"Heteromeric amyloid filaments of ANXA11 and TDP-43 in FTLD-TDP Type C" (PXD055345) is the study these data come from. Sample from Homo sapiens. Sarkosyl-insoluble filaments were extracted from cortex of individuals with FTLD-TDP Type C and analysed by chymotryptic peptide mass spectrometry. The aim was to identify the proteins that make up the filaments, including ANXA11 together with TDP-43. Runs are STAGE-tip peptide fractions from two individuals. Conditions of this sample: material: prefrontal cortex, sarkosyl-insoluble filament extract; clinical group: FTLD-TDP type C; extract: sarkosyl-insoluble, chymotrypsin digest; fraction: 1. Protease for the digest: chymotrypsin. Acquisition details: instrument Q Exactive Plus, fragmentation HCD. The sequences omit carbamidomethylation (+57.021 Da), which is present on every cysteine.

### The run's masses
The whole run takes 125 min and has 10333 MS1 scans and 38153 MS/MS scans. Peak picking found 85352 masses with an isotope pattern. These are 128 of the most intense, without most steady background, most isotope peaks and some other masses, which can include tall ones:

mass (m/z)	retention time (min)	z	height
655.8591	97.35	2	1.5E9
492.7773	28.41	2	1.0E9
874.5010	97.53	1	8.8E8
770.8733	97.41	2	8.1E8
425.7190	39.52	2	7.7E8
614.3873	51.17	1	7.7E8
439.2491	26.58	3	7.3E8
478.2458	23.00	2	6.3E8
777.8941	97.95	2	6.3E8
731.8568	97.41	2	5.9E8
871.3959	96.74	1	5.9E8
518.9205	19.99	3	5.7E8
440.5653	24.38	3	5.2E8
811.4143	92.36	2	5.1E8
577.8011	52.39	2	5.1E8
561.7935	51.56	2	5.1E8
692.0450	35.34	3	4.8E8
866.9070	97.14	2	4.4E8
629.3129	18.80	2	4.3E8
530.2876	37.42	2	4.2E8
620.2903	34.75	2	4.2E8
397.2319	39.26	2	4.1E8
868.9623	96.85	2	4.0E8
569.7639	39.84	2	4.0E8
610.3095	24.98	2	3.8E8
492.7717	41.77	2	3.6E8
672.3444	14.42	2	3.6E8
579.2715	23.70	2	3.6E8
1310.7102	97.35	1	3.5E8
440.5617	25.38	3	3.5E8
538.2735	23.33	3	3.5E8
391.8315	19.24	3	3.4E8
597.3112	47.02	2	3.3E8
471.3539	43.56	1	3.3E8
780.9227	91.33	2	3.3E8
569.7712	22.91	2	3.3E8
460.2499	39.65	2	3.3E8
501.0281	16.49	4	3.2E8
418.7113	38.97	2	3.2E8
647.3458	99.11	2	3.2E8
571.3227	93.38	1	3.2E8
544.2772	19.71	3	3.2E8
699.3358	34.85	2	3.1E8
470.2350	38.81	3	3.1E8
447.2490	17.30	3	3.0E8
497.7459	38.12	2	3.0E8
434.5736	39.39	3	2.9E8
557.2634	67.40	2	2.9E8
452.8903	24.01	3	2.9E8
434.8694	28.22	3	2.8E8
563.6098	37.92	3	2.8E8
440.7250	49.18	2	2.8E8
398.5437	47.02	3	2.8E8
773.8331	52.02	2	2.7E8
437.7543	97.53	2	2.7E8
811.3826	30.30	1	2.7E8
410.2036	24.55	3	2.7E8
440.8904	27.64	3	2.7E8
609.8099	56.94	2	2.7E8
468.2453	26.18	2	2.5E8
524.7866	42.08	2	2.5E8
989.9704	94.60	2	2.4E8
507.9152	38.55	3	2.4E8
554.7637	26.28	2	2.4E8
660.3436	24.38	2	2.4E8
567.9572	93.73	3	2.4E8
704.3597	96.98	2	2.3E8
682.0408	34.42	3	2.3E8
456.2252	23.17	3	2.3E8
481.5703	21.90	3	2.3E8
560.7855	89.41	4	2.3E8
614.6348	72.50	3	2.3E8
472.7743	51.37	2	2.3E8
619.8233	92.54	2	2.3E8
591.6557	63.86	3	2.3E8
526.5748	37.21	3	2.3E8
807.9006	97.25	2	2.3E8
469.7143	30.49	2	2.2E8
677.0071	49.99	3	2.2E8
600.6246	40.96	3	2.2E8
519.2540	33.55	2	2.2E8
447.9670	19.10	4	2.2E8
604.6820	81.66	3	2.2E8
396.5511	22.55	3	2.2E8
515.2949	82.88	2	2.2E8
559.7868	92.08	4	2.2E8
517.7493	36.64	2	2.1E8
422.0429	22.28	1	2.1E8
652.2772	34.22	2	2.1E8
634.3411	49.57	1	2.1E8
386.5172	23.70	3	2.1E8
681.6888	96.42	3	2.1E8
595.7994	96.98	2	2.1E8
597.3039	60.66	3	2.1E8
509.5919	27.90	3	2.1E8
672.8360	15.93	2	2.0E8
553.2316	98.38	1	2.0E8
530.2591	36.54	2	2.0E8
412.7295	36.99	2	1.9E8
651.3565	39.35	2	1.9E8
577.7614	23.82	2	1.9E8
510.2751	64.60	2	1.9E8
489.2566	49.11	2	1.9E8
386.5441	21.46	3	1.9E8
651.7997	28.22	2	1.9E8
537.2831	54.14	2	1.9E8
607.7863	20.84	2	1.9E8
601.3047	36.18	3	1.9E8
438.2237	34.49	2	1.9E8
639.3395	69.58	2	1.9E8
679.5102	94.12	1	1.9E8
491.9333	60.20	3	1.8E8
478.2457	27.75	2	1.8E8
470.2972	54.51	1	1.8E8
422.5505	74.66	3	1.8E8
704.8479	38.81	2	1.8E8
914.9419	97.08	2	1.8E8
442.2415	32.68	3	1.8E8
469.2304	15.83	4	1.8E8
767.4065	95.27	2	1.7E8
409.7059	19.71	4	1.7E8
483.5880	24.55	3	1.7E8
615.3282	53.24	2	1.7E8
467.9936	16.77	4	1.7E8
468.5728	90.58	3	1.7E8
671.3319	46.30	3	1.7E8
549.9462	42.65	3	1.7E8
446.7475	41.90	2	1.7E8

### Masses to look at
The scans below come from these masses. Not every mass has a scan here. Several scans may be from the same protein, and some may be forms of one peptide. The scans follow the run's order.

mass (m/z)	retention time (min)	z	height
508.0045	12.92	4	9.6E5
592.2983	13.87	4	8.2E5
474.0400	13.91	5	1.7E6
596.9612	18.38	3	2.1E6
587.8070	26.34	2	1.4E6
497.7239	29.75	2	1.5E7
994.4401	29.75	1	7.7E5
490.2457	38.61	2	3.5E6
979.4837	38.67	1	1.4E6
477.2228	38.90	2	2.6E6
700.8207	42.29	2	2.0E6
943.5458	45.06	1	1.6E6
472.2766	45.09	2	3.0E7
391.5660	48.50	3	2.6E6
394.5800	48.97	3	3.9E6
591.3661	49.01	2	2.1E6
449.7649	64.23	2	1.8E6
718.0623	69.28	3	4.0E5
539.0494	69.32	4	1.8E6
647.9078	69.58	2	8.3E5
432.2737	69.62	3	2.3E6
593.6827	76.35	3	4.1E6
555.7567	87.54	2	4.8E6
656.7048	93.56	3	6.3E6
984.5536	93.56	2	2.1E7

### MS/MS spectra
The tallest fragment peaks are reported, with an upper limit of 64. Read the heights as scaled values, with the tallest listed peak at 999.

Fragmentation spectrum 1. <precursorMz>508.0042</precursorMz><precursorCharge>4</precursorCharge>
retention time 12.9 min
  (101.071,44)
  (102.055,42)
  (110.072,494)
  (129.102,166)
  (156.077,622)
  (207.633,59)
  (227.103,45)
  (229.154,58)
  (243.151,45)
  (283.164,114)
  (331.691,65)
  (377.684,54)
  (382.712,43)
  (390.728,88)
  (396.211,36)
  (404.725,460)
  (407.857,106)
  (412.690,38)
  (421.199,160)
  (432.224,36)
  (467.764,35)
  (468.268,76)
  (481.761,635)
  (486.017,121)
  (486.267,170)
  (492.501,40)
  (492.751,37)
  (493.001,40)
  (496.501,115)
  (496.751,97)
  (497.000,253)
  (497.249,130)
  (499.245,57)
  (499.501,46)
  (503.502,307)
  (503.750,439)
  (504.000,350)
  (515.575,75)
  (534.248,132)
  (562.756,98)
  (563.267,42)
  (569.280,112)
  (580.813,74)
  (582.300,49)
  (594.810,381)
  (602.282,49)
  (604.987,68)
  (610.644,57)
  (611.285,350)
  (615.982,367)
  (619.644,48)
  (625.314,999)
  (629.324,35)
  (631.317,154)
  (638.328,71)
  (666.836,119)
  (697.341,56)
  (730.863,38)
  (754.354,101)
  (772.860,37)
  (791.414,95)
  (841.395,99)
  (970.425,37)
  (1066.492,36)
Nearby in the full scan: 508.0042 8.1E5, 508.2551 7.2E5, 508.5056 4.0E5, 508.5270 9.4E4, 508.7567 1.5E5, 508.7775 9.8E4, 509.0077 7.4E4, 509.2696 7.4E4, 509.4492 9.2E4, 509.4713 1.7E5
ID: TRRAPPEPGPESGQARGEH
Certainty: 99%
From: C2 calcium-dependent domain-containing protein 4C (C2CD4C, Q8TF44)
Fragment matches: immonium Q (101.07) | immonium E (102.06) | immonium H (110.07) | y1 (156.08) | b3^2 (207.63) | int PE (227.10) | b4^2 (243.15) | b5-NH3^2 (283.16) | b6-NH3^2 (331.69) | y7^2 (377.68) | b7-NH3^2 (396.21) | b7^2 (404.73) | y12^3 (407.86) | y8-NH3^2 (412.69) | y8^2 (421.20) | b4-NH3 (468.27) | b9^2 (481.76) | precursor-H2O^4 (503.50) | precursor-NH3^4 (503.75) | precursor-NH3^4+i (504.00) | y15^3 (515.58) | y10^2 (534.25) | y11^2 (562.76) | y5 (569.28) | b17^3 (582.30) | b11^2 (594.81) | y12-H2O^2 (602.28) | y12^2 (611.29) | b18^3 (625.31) | b12-H2O^2 (629.32) | b12^2 (638.33) | b13^2 (666.84) | y6 (697.34) | b14^2 (730.86) | y7 (754.35) | y15^2 (772.86) | b7-NH3 (791.41) | y8 (841.40) | y9 (970.43)

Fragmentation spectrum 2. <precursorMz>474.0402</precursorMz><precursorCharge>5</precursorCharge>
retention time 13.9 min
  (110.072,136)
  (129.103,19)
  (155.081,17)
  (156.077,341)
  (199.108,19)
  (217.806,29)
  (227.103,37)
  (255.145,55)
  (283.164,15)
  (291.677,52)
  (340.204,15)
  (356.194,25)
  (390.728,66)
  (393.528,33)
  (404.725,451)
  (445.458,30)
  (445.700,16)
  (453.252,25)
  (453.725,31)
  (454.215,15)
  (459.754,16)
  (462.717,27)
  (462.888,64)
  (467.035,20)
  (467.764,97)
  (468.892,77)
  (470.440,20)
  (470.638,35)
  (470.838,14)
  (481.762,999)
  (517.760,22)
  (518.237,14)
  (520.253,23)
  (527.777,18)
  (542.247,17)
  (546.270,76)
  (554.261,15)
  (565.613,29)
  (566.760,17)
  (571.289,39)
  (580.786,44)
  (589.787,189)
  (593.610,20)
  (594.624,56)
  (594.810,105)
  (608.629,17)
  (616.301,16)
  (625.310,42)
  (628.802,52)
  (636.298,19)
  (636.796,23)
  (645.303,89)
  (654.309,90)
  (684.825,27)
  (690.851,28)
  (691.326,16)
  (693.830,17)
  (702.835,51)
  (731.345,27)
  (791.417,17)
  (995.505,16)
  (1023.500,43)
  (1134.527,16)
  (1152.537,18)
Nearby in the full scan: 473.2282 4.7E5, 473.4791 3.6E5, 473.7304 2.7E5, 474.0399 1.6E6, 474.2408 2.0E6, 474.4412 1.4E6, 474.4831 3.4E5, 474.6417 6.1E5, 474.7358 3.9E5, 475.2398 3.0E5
Compared with scan 1, the neutral mass is about 337.18 Da heavier. Shared peaks include scan 1's b7^2, b9^2, b11^2, b18^3 and y1. Shifted by that mass, divided by the ion's charge: scan 1's y7^2 to 546.27 (y10^2 here), y8^2 to 589.79 (y11^2 here), y10^2 to 702.84 (y13^2 here), y11^2 to 731.35 (y14^2 here), y12^3 to 520.25 (y15^3 here).
ID: TRRAPPEPGPESGQARGEHTVH
Certainty: 99%
From: C2 calcium-dependent domain-containing protein 4C (C2CD4C, Q8TF44)
Fragment matches: immonium H (110.07) | int PG (155.08) | y1 (156.08) | int PE-CO (199.11) | int PE (227.10) | y2 (255.15) | b5-NH3^2 (283.16) | b5^2 (291.68) | b6^2 (340.20) | y3 (356.19) | y11^3 (393.53) | b7^2 (404.73) | b8^2 (453.25) | y13^3 (468.89) | precursor-H2O^5 (470.44) | precursor-NH3^5 (470.64) | precursor-NH3^5+i (470.84) | b9^2 (481.76) | y9^2 (517.76) | y15^3 (520.25) | y10^2 (546.27) | y11-H2O^2 (580.79) | y11^2 (589.79) | b11^2 (594.81) | b18^3 (625.31) | y12-H2O^2 (645.30) | y12^2 (654.31) | y13-H2O^2 (693.83) | y13^2 (702.84) | y14^2 (731.35) | b7-NH3 (791.42)

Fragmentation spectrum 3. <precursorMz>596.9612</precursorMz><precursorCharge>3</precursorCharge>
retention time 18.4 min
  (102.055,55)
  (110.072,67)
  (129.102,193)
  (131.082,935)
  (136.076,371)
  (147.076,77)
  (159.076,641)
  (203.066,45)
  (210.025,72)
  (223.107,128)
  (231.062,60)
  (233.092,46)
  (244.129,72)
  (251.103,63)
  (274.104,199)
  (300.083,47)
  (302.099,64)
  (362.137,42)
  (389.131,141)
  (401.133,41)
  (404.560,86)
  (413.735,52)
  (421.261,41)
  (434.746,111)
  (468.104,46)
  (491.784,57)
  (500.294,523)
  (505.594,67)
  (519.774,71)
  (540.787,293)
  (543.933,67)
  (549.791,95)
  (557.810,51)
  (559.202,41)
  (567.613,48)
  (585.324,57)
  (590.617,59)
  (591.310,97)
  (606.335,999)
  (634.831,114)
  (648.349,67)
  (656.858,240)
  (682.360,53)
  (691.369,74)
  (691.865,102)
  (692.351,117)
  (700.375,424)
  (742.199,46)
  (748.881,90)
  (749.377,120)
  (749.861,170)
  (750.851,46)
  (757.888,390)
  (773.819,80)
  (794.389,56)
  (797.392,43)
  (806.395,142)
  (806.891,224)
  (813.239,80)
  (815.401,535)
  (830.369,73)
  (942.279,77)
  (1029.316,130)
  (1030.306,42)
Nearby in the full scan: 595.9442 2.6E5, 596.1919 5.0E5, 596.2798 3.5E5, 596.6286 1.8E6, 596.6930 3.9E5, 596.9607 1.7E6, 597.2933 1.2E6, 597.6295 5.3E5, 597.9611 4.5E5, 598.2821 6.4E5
ID: SADDSTPDASPGSRRRL isolated at M+1
Certainty: 99%
From: C2 calcium-dependent domain-containing protein 4C (C2CD4C, Q8TF44)
Fragment matches: a2 (131.08) | b2 (159.08) | int DS (203.07) | int DD (231.06) | b3 (274.10) | int ADD (302.10) | b4 (389.13) | y7^2 (421.26) | y9-NH3^2 (491.78) | y9^2 (500.29) | y14^3 (505.59) | y15^3 (543.93) | y10^2 (557.81) | b6-H2O (559.20) | y16^3 (567.61) | y11^2 (606.34) | y12-NH3^2 (648.35) | y12^2 (656.86) | y13-H2O^2 (691.37) | y13-NH3^2 (691.87) | y13^2 (700.38) | y14-H2O^2 (748.88) | y14-NH3^2 (749.38) | y14^2 (757.89) | y15-H2O^2 (806.40) | y15-NH3^2 (806.89) | y15^2 (815.40)

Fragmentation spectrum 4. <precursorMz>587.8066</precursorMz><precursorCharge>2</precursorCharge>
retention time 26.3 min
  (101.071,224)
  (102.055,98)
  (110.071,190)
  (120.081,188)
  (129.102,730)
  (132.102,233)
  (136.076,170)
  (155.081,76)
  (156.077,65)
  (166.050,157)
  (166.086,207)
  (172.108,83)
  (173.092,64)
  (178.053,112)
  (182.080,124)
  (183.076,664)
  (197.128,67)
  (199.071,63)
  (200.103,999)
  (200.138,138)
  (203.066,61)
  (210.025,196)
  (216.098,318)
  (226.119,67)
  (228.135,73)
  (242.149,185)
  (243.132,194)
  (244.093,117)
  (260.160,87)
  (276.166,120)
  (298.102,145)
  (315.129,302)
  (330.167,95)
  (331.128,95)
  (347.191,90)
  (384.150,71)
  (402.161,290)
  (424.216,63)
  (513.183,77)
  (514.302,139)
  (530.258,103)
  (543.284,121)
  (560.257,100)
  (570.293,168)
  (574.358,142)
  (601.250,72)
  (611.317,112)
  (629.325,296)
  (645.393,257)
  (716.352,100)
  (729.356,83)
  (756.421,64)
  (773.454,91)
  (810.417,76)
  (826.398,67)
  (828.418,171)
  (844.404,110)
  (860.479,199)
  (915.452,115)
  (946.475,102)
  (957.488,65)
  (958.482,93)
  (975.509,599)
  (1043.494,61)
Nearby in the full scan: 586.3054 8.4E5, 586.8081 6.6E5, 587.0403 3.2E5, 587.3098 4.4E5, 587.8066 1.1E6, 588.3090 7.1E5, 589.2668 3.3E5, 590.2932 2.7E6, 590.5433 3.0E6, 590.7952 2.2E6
ID: AQDSQAKVSQL
Certainty: 99%
From: C2 calcium-dependent domain-containing protein 4C (C2CD4C, Q8TF44)
Fragment matches: immonium Q (101.07) | y1 (132.10) | a2 (172.11) | b2-NH3 (183.08) | b2 (200.10) | int AK (200.14) | int DS (203.07) | int SQ (216.10) | y2-H2O (242.15) | y2-NH3 (243.13) | int QD (244.09) | y2 (260.16) | b3-NH3 (298.10) | b3 (315.13) | y3-NH3 (330.17) | y3 (347.19) | b4-H2O (384.15) | b4 (402.16) | y10-H2O^2 (543.28) | y5 (574.36) | b6 (601.25) | y6 (645.39) | b7 (729.36) | y7-NH3 (756.42) | y7 (773.45) | b8-H2O (810.42) | b8 (828.42) | y8 (860.48) | b9 (915.45) | y9-H2O (957.49) | y9-NH3 (958.48) | y9 (975.51)

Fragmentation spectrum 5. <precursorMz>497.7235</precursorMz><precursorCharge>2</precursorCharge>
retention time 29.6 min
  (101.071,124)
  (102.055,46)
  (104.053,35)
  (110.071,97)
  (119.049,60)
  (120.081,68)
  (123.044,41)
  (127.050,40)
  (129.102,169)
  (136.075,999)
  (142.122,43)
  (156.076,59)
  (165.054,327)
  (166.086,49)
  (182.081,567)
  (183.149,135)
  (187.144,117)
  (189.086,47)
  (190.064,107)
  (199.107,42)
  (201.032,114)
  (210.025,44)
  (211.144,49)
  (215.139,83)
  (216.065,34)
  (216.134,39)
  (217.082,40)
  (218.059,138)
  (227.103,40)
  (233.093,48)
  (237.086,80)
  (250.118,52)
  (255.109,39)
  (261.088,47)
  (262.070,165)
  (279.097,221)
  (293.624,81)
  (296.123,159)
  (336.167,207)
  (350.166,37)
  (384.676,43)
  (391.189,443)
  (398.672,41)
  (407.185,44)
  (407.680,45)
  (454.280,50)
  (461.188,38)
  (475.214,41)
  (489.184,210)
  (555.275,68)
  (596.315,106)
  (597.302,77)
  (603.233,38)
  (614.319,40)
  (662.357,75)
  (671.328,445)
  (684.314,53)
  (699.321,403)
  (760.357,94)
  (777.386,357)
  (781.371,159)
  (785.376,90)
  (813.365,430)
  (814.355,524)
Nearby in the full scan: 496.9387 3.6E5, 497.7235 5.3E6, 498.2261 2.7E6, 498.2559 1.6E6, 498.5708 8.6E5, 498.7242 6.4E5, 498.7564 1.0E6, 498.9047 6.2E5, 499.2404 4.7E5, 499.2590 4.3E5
ID: GCDRPINY
Certainty: 99%
From: Prostaglandin reductase 3 (PTGR3, Q8N4Q0)
Fragment matches: immonium Y (136.08) | y1 (182.08) | int PI-CO (183.15) | a2 (190.06) | int PI (211.14) | b2 (218.06) | y2-NH3 (279.10) | b5^2 (293.62) | y2 (296.12) | b6^2 (350.17) | b7-NH3^2 (398.67) | b7^2 (407.19) | a4 (461.19) | b4 (489.18) | y5 (662.36) | a6 (671.33) | b6 (699.32) | y6-NH3 (760.36) | y6 (777.39) | b7 (813.37)

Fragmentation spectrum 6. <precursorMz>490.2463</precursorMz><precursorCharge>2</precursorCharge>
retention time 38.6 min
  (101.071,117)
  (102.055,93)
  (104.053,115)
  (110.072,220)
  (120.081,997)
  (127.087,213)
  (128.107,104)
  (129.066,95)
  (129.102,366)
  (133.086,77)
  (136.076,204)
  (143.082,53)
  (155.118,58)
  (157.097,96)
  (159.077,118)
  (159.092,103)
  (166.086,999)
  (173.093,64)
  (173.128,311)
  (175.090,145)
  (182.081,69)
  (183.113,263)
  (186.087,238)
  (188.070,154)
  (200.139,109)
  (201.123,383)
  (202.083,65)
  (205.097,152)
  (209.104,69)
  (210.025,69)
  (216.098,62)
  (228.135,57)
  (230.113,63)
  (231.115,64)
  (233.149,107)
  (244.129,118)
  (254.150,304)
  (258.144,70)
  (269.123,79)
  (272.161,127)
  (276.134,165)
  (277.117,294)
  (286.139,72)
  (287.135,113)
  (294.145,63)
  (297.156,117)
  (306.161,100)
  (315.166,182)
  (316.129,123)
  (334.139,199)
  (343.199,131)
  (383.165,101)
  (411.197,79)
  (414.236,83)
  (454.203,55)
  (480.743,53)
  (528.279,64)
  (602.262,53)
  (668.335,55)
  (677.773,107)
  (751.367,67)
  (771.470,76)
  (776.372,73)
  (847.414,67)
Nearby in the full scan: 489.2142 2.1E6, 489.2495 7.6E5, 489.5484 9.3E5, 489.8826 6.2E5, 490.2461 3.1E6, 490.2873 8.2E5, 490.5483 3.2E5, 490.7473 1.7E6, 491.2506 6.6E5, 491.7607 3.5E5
ID: VTAAAGGTGQF
Certainty: 99%
From: Prostaglandin reductase 3 (PTGR3, Q8N4Q0)
Fragment matches: immonium Q (101.07) | immonium F (120.08) | int AG (129.07) | int AA (143.08) | int GT (159.08) | y1 (166.09) | int TA (173.09) | a2 (173.13) | b2-H2O (183.11) | int GQ (186.09) | b2 (201.12) | int GGT (216.10) | int TAA (244.13) | b3-H2O (254.15) | int TGQ-H2O (269.12) | b3 (272.16) | y2-H2O (276.13) | y2-NH3 (277.12) | int TGQ (287.14) | y2 (294.15) | int TAAA (315.17) | y3-NH3 (334.14) | b4 (343.20) | b5 (414.24) | b7 (528.28) | b9-H2O (668.34)

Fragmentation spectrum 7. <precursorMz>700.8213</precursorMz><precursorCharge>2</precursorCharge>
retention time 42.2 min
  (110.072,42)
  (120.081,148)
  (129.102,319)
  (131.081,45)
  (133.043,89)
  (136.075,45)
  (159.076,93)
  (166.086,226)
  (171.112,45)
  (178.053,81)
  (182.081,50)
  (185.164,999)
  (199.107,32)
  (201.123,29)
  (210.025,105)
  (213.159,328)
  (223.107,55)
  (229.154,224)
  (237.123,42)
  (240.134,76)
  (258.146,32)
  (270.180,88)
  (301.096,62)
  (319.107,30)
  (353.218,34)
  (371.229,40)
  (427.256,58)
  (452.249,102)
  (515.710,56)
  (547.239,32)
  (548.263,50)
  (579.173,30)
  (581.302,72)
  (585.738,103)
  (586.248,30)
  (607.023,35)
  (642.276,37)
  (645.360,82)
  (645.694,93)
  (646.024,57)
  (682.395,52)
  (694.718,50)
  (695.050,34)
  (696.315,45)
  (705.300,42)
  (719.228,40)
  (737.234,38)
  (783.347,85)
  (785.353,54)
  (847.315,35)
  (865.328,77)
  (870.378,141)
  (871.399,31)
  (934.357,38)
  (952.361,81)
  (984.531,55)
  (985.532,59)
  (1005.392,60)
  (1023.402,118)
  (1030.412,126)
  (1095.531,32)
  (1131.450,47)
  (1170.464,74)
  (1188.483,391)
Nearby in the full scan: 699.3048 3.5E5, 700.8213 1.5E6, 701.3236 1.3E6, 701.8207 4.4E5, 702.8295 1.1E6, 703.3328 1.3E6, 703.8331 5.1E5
ID: VIGTCSSDEKSAF
Certainty: 99%
From: Prostaglandin reductase 3 (PTGR3, Q8N4Q0)
Fragment matches: immonium F (120.08) | int GT-CO (131.08) | immonium C(cam) (133.04) | int GT (159.08) | y1 (166.09) | int IG (171.11) | a2 (185.16) | b2 (213.16) | y2 (237.12) | int EK-H2O (240.13) | int EK (258.15) | b3 (270.18) | int GTC-H2O (301.10) | int GTC (319.11) | b4-H2O (353.22) | b4 (371.23) | y4 (452.25) | y9^2 (515.71) | y11-H2O^2 (585.74) | y12-H2O^2 (642.28) | y6 (696.32) | y7 (783.35) | y8 (870.38) | y9 (1030.41) | y10 (1131.45) | y11-H2O (1170.46) | y11 (1188.48)

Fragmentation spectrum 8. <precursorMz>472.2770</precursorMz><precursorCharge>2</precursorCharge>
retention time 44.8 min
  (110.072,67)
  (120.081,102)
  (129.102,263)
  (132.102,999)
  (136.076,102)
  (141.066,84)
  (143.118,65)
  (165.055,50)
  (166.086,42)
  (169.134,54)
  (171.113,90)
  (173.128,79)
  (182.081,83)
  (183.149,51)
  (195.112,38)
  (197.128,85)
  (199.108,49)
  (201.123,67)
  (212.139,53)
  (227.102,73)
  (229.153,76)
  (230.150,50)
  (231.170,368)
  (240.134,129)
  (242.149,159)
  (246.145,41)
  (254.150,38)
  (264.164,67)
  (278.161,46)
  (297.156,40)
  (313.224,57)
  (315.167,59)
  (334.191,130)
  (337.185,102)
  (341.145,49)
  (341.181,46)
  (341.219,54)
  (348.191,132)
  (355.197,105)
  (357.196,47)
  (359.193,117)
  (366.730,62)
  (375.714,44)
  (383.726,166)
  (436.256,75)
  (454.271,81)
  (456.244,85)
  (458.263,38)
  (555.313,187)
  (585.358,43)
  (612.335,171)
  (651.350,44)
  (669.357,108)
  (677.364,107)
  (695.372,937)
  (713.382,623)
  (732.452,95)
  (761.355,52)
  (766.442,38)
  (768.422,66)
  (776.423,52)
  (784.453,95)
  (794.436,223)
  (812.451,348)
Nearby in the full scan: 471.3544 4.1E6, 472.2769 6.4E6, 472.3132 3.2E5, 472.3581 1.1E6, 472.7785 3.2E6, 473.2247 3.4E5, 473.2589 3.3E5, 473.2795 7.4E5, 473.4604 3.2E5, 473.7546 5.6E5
ID: KTEPVGTVL
Certainty: 99%
From: Prostaglandin reductase 3 (PTGR3, Q8N4Q0)
Fragment matches: y1 (132.10) | int PV-CO (169.13) | int TV-CO (173.13) | int PV (197.13) | int EP-CO (199.11) | int TV (201.12) | b2-H2O (212.14) | int EP (227.10) | b2 (230.15) | y2 (231.17) | int PVG (254.15) | b5^2 (278.16) | b3-H2O (341.18) | b7-H2O^2 (348.19) | int PVGT (355.20) | b7^2 (357.20) | b3 (359.19) | b4 (456.24) | b5 (555.31) | y6 (585.36) | b6 (612.34) | b7-H2O (695.37) | b7 (713.38) | a8 (784.45) | b8-H2O (794.44) | b8 (812.45)

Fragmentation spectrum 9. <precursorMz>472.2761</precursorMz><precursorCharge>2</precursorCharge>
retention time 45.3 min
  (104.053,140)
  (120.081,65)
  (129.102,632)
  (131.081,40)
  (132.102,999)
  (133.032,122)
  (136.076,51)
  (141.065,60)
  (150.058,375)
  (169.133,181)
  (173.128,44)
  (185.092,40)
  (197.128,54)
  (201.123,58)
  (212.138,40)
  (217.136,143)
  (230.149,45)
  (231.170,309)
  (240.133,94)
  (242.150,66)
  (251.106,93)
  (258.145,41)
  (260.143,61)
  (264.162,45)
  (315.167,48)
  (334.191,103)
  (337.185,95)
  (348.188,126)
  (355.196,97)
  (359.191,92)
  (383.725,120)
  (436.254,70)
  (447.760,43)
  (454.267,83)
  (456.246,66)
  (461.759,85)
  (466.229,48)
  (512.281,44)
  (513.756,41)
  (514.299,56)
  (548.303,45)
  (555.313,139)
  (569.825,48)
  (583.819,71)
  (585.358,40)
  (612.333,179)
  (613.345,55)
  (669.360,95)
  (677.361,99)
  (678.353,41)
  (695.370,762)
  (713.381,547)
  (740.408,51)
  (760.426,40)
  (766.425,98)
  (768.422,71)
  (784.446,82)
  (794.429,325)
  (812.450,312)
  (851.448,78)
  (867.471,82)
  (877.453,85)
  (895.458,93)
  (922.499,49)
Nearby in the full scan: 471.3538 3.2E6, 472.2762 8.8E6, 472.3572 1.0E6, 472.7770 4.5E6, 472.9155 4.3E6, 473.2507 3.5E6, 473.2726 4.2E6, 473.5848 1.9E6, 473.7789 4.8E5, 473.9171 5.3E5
Same precursor as scan 8. The peaks in common include that scan's b4, b5, b6, b7, b8, y1, y2 and y6.
ID: KTEPVGTVL
Certainty: 99%
From: Prostaglandin reductase 3 (PTGR3, Q8N4Q0)
Fragment matches: y1 (132.10) | int PV-CO (169.13) | int TV-CO (173.13) | int PV (197.13) | int TV (201.12) | b2-H2O (212.14) | b2 (230.15) | y2 (231.17) | int VGT-H2O (240.13) | int VGT (258.15) | b7-H2O^2 (348.19) | int PVGT (355.20) | b3 (359.19) | int PVGTV (454.27) | b4 (456.25) | b5 (555.31) | y6 (585.36) | b6 (612.33) | b7-H2O (695.37) | b7 (713.38) | b8 (812.45)

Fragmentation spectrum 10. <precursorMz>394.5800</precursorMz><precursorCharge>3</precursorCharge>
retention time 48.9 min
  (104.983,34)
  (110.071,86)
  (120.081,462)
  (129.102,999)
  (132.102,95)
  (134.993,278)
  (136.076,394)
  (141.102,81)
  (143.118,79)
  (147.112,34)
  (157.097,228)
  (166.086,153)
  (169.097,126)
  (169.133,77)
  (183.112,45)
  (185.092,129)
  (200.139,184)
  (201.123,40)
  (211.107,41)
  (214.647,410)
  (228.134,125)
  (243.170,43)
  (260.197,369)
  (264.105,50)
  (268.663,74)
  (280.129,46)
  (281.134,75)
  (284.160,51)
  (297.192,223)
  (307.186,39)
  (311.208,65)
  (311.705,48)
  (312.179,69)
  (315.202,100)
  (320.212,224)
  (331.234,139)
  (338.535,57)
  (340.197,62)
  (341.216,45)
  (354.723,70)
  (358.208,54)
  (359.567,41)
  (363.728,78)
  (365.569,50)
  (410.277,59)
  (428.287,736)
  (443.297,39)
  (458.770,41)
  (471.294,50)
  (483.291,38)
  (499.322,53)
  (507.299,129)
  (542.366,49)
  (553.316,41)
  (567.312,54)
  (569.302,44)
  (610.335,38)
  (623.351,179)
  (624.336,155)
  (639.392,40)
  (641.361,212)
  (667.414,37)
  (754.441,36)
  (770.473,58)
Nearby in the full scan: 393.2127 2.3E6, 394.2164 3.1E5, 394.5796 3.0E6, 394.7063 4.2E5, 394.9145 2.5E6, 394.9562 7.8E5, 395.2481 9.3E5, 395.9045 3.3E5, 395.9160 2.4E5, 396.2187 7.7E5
ID: SPVKAGTLPAKL
Certainty: 99%
From: Prostaglandin reductase 3 (PTGR3, Q8N4Q0)
Fragment matches: y1 (132.10) | a2 (157.10) | b2 (185.09) | y4^2 (214.65) | y2-NH3 (243.17) | y2 (260.20) | b3 (284.16) | int PAK (297.19) | b7-H2O^2 (312.18) | y3 (331.23) | y7-H2O^2 (341.22) | int KAGT (358.21) | y11^3 (365.57) | y4-H2O (410.28) | y4 (428.29) | b5 (483.29) | y10^2 (499.32) | b7-H2O (623.35) | b7-NH3 (624.34) | b7 (641.36) | b8 (754.44) | y8 (770.47)

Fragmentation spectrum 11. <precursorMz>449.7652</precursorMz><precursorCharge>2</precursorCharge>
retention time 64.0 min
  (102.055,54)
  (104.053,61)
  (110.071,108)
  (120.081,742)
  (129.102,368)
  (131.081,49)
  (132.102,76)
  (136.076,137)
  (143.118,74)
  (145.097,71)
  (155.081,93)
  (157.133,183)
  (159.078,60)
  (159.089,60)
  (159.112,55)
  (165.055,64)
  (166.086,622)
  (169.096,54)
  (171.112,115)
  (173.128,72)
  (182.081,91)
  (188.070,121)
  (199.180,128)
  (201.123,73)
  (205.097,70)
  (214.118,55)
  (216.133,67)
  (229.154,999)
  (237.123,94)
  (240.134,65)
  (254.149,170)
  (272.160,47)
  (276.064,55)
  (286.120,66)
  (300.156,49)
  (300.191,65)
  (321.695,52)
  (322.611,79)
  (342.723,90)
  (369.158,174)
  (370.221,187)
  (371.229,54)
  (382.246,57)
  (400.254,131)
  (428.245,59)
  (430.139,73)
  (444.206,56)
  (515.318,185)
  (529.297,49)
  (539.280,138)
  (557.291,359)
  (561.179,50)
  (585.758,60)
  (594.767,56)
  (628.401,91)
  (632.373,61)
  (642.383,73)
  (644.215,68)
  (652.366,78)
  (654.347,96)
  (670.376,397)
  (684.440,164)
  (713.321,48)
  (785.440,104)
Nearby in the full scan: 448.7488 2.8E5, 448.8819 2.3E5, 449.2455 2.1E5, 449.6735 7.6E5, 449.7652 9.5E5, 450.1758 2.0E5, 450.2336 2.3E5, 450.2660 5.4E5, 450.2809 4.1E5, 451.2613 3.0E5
ID: LGEKELPL
Certainty: 98%
From: C2 calcium-dependent domain-containing protein 4C (C2CD4C, Q8TF44)
Fragment matches: immonium E (102.06) | y1 (132.10) | a2 (143.12) | b2 (171.11) | y2 (229.15) | a3 (272.16) | b3 (300.16) | y5^2 (300.19) | int KEL (371.23) | a4 (400.25) | b4 (428.25) | int GEKE (444.21) | a5 (529.30) | b5-H2O (539.28) | b5 (557.29) | a6 (642.38) | b6-H2O (652.37) | b6 (670.38) | y7 (785.44)

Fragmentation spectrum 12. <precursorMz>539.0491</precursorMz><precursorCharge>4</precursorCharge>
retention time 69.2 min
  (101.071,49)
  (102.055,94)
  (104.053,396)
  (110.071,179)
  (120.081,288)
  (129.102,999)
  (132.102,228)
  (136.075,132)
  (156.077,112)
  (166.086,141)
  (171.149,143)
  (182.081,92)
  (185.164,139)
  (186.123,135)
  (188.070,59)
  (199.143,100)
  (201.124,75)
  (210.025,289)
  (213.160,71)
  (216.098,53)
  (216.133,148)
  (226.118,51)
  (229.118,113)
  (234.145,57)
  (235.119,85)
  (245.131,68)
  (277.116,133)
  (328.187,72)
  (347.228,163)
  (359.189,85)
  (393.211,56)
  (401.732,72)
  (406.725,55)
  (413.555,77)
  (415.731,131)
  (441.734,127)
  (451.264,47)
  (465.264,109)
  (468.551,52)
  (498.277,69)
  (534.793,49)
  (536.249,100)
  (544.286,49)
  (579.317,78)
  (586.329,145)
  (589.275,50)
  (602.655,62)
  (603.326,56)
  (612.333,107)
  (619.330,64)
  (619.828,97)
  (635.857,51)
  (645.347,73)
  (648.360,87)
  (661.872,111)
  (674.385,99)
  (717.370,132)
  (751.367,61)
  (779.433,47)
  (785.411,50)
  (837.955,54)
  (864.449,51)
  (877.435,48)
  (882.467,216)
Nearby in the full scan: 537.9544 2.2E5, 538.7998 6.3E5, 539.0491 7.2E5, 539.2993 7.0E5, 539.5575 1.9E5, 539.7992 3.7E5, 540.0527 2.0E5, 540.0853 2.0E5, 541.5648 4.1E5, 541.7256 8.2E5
ID: MGKNTGKIVVELPHSVN(deam)SKL isolated at M+1
Certainty: 90%
From: Prostaglandin reductase 3 (PTGR3, Q8N4Q0)
Fragment matches: immonium E (102.06) | immonium M (104.05) | immonium H (110.07) | y1 (132.10) | int VVE (328.19) | y3 (347.23) | b7^2 (359.19) | y7^2 (393.21) | b8-H2O^2 (406.73) | b8^2 (415.73) | y8^2 (441.73) | b9^2 (465.26) | y9^2 (498.28) | int PHSVN(deam) (536.25) | b11^2 (579.32) | b6 (589.28) | b17^3 (602.66) | y11-H2O^2 (603.33) | y11^2 (612.33) | b12^2 (635.86) | y6 (648.36) | y12^2 (661.87) | y19^3 (674.39) | b7 (717.37) | y7 (785.41) | y8-H2O (864.45) | y8 (882.47)

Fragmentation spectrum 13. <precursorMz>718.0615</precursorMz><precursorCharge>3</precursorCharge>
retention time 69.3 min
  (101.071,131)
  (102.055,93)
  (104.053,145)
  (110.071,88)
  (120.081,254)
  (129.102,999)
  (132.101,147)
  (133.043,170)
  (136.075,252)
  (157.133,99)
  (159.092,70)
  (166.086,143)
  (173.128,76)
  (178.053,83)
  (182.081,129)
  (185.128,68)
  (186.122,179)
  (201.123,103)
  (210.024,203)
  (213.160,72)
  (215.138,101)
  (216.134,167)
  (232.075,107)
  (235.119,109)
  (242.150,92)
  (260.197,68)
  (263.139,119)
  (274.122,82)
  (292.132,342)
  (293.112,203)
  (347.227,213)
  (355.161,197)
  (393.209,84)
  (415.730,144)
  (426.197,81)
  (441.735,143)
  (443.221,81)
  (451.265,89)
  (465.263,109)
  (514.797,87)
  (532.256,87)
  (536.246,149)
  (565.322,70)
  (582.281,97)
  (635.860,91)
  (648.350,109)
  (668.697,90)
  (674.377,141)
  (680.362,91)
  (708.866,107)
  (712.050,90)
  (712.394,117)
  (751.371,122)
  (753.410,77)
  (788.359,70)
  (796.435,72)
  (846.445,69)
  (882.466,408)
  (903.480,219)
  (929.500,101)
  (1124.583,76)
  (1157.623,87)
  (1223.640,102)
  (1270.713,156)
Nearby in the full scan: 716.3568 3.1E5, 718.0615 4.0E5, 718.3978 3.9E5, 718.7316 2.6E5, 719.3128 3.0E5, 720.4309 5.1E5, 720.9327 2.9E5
ID: MGKNTGKIVVELPHSVN(deam)SKL
Certainty: 98%
From: Prostaglandin reductase 3 (PTGR3, Q8N4Q0)
Fragment matches: immonium E (102.06) | immonium M (104.05) | immonium H (110.07) | y1 (132.10) | y2 (260.20) | y3 (347.23) | y7^2 (393.21) | b8^2 (415.73) | y8^2 (441.74) | b9^2 (465.26) | b10^2 (514.80) | b5 (532.26) | int PHSVN(deam) (536.25) | b12^2 (635.86) | y6 (648.35) | y19^3 (674.38) | precursor-H2O^3 (712.05) | precursor-NH3^3 (712.39) | b15^2 (796.44) | y8 (882.47) | b17^2 (903.48) | y10 (1124.58) | b11 (1157.62) | y11 (1223.64) | b12 (1270.71)

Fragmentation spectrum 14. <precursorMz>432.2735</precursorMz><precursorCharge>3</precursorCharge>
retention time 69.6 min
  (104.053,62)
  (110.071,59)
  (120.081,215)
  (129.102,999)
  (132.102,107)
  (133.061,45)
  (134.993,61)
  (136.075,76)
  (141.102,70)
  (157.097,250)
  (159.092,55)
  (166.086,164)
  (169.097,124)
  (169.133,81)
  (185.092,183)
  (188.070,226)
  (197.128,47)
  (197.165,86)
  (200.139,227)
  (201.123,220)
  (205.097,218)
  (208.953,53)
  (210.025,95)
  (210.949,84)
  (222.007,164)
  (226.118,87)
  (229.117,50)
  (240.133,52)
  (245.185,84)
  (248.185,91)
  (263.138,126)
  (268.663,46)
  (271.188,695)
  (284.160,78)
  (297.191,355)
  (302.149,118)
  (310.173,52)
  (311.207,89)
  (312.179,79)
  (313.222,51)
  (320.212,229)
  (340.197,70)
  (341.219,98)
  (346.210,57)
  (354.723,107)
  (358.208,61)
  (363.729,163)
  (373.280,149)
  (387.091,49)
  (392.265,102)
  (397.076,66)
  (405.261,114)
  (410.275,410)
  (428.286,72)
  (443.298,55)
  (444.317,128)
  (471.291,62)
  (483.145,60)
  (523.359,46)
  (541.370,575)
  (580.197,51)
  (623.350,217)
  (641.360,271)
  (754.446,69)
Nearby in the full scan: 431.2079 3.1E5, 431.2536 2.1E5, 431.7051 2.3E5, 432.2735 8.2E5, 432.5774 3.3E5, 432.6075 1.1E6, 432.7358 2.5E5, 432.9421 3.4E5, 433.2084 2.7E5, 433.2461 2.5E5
Relative to scan 10, the neutral mass is about 113.08 Da heavier. The peaks in common include that scan's b2, b3, b7, b8 and y1. Shifted by that mass, divided by the ion's charge: that scan's y2 to 373.28 (y3 here), y3 to 444.32 (y4 here), y4 to 541.37 (y5 here), y4^2 to 271.19 (y5^2 here).
ID: SPVKAGTLPAKLL
Certainty: 99%
From: Prostaglandin reductase 3 (PTGR3, Q8N4Q0)
Fragment matches: y1 (132.10) | a2 (157.10) | b2 (185.09) | y2 (245.19) | y5^2 (271.19) | b3 (284.16) | int PAK (297.19) | b7-H2O^2 (312.18) | int AKL (313.22) | int KAGT (358.21) | y3 (373.28) | int LPAK (410.28) | y4 (444.32) | y5 (541.37) | b7-H2O (623.35) | b7 (641.36) | b8 (754.45)

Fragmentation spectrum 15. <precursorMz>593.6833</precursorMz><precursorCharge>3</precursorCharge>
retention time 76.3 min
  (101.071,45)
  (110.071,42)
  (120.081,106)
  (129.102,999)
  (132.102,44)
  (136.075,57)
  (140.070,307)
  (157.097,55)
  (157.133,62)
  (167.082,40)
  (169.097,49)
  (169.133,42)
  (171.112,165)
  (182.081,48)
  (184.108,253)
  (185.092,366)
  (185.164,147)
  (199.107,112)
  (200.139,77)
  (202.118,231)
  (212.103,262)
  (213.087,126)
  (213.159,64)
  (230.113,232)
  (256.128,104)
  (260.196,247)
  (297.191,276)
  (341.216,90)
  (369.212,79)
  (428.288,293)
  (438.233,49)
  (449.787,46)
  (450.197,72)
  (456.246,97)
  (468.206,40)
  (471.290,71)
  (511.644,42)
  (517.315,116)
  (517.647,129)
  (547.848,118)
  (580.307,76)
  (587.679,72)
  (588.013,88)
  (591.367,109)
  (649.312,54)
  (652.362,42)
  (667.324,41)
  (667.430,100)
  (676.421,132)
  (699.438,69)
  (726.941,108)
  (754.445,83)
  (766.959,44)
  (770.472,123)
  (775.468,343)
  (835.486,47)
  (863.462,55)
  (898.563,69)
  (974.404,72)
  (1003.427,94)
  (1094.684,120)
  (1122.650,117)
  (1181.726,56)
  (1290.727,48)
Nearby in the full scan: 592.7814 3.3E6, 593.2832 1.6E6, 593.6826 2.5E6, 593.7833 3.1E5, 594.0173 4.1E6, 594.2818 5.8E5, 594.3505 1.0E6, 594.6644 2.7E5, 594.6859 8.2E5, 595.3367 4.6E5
Relative to scan 10, this peptide measures about 597.31 Da heavier. Recurring here: that scan's y1, y2, y4 and y8.
ID: QTPTGLSPVKAGTLPAKL
Certainty: 99%
From: Prostaglandin reductase 3 (PTGR3, Q8N4Q0)
Fragment matches: a1 (101.07) | y1 (132.10) | int SP-CO (157.10) | int SP-H2O (167.08) | int PA (169.10) | int GL (171.11) | int SP (185.09) | int TP (199.11) | int KA (200.14) | a2 (202.12) | b2-H2O (212.10) | b2-NH3 (213.09) | b2 (230.11) | int PTG (256.13) | y2 (260.20) | int PAK (297.19) | y7-H2O^2 (341.22) | int PTGL (369.21) | y4 (428.29) | y9^2 (449.79) | int PTGLS (456.25) | b5-NH3 (468.21) | y16^3 (517.32) | y16^3+i (517.65) | y11^2 (547.85) | b6-H2O (580.31) | precursor-H2O^3 (587.68) | precursor-NH3^3 (588.01) | y12^2 (591.37) | y14^2 (676.42) | y7 (699.44) | y15^2 (726.94) | y16-NH3^2 (766.96) | y8 (770.47) | y16^2 (775.47) | b9-H2O (863.46) | y9 (898.56) | y11 (1094.68) | y12 (1181.73)

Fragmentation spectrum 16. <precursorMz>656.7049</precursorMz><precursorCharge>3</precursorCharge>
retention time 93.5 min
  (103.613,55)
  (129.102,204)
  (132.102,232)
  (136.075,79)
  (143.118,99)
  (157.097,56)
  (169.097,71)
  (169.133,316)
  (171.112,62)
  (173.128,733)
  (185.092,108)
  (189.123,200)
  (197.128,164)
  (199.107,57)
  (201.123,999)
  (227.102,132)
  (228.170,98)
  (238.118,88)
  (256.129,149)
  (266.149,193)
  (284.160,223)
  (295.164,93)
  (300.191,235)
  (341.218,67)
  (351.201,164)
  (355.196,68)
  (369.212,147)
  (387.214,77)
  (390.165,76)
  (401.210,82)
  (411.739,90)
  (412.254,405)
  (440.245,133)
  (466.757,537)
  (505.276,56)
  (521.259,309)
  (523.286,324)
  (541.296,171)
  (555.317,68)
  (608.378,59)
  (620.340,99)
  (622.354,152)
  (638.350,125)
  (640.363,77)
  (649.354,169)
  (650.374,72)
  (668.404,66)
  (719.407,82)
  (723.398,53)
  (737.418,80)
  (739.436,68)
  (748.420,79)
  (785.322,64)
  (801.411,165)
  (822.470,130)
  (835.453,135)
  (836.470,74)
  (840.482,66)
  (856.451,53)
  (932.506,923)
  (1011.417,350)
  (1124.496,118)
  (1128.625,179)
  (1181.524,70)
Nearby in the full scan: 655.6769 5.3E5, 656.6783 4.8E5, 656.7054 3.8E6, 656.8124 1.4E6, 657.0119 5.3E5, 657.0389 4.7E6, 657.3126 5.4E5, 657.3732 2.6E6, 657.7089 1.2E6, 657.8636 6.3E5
ID: TVVPASIATPVPSVKPEYL
Certainty: 99%
From: Prostaglandin reductase 3 (PTGR3, Q8N4Q0)
Fragment matches: y1 (132.10) | immonium Y (136.08) | int PS-CO (157.10) | int PA (169.10) | int VP-CO (169.13) | int TP-CO (171.11) | a2 (173.13) | int PS (185.09) | int VP (197.13) | int TP (199.11) | b2 (201.12) | int PE (227.10) | int VK (228.17) | int PAS-H2O (238.12) | int PAS (256.13) | int VPS-H2O (266.15) | int VPS (284.16) | y2 (295.16) | b3 (300.19) | int KPE (355.20) | int PASI (369.21) | int PEY (390.17) | int PSVK (412.25) | y8^2 (466.76) | y4 (521.26) | int PASIAT (541.30) | b6 (555.32) | int PVPSVK (608.38) | int PSVKPE (638.35) | y5 (649.35) | b8 (739.44) | y6 (748.42) | b9-H2O (822.47) | y7 (835.45) | b9 (840.48) | y8 (932.51) | y10 (1128.63)

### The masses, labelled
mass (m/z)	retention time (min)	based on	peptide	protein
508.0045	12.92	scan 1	TRRAPPEPGPESGQARGEH	C2CD4C
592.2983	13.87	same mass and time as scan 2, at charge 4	TRRAPPEPGPESGQARGEHTVH	C2CD4C
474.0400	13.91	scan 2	TRRAPPEPGPESGQARGEHTVH	C2CD4C
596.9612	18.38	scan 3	SADDSTPDASPGSRRRL isolated at M+1	C2CD4C
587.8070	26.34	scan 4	AQDSQAKVSQL	C2CD4C
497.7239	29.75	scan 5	GCDRPINY	PTGR3
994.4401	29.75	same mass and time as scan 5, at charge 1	GCDRPINY	PTGR3
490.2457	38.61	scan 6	VTAAAGGTGQF	PTGR3
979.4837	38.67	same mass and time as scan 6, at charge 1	VTAAAGGTGQF	PTGR3
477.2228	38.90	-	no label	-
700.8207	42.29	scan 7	VIGTCSSDEKSAF	PTGR3
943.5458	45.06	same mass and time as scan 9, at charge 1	KTEPVGTVL	PTGR3
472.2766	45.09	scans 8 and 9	KTEPVGTVL	PTGR3
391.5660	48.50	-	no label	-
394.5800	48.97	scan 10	SPVKAGTLPAKL	PTGR3
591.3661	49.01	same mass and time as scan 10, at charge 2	SPVKAGTLPAKL	PTGR3
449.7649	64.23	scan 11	LGEKELPL	C2CD4C
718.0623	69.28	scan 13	MGKNTGKIVVELPHSVN(deam)SKL	PTGR3
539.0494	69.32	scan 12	MGKNTGKIVVELPHSVN(deam)SKL isolated at M+1	PTGR3
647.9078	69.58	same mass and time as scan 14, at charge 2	SPVKAGTLPAKLL	PTGR3
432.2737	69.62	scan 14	SPVKAGTLPAKLL	PTGR3
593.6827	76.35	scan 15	QTPTGLSPVKAGTLPAKL	PTGR3
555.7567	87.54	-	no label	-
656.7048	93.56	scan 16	TVVPASIATPVPSVKPEYL	PTGR3
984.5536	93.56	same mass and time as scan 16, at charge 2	TVVPASIATPVPSVKPEYL	PTGR3

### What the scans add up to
- Scans 1, 2, 3, 4 and 11: 5 peptides of C2 calcium-dependent domain-containing protein 4C (C2CD4C, Q8TF44). These scans cover residues 243-253, 264-302 and 407-414 of its 421 residues.
- Scans 5, 6, 7, 8, 9, 10, 12, 13, 14, 15 and 16: 9 peptides of Prostaglandin reductase 3 (PTGR3, Q8N4Q0). These scans cover residues 133-151, 178-188, 200-212, 217-233, 276-294 and 358-377 of its 377 residues.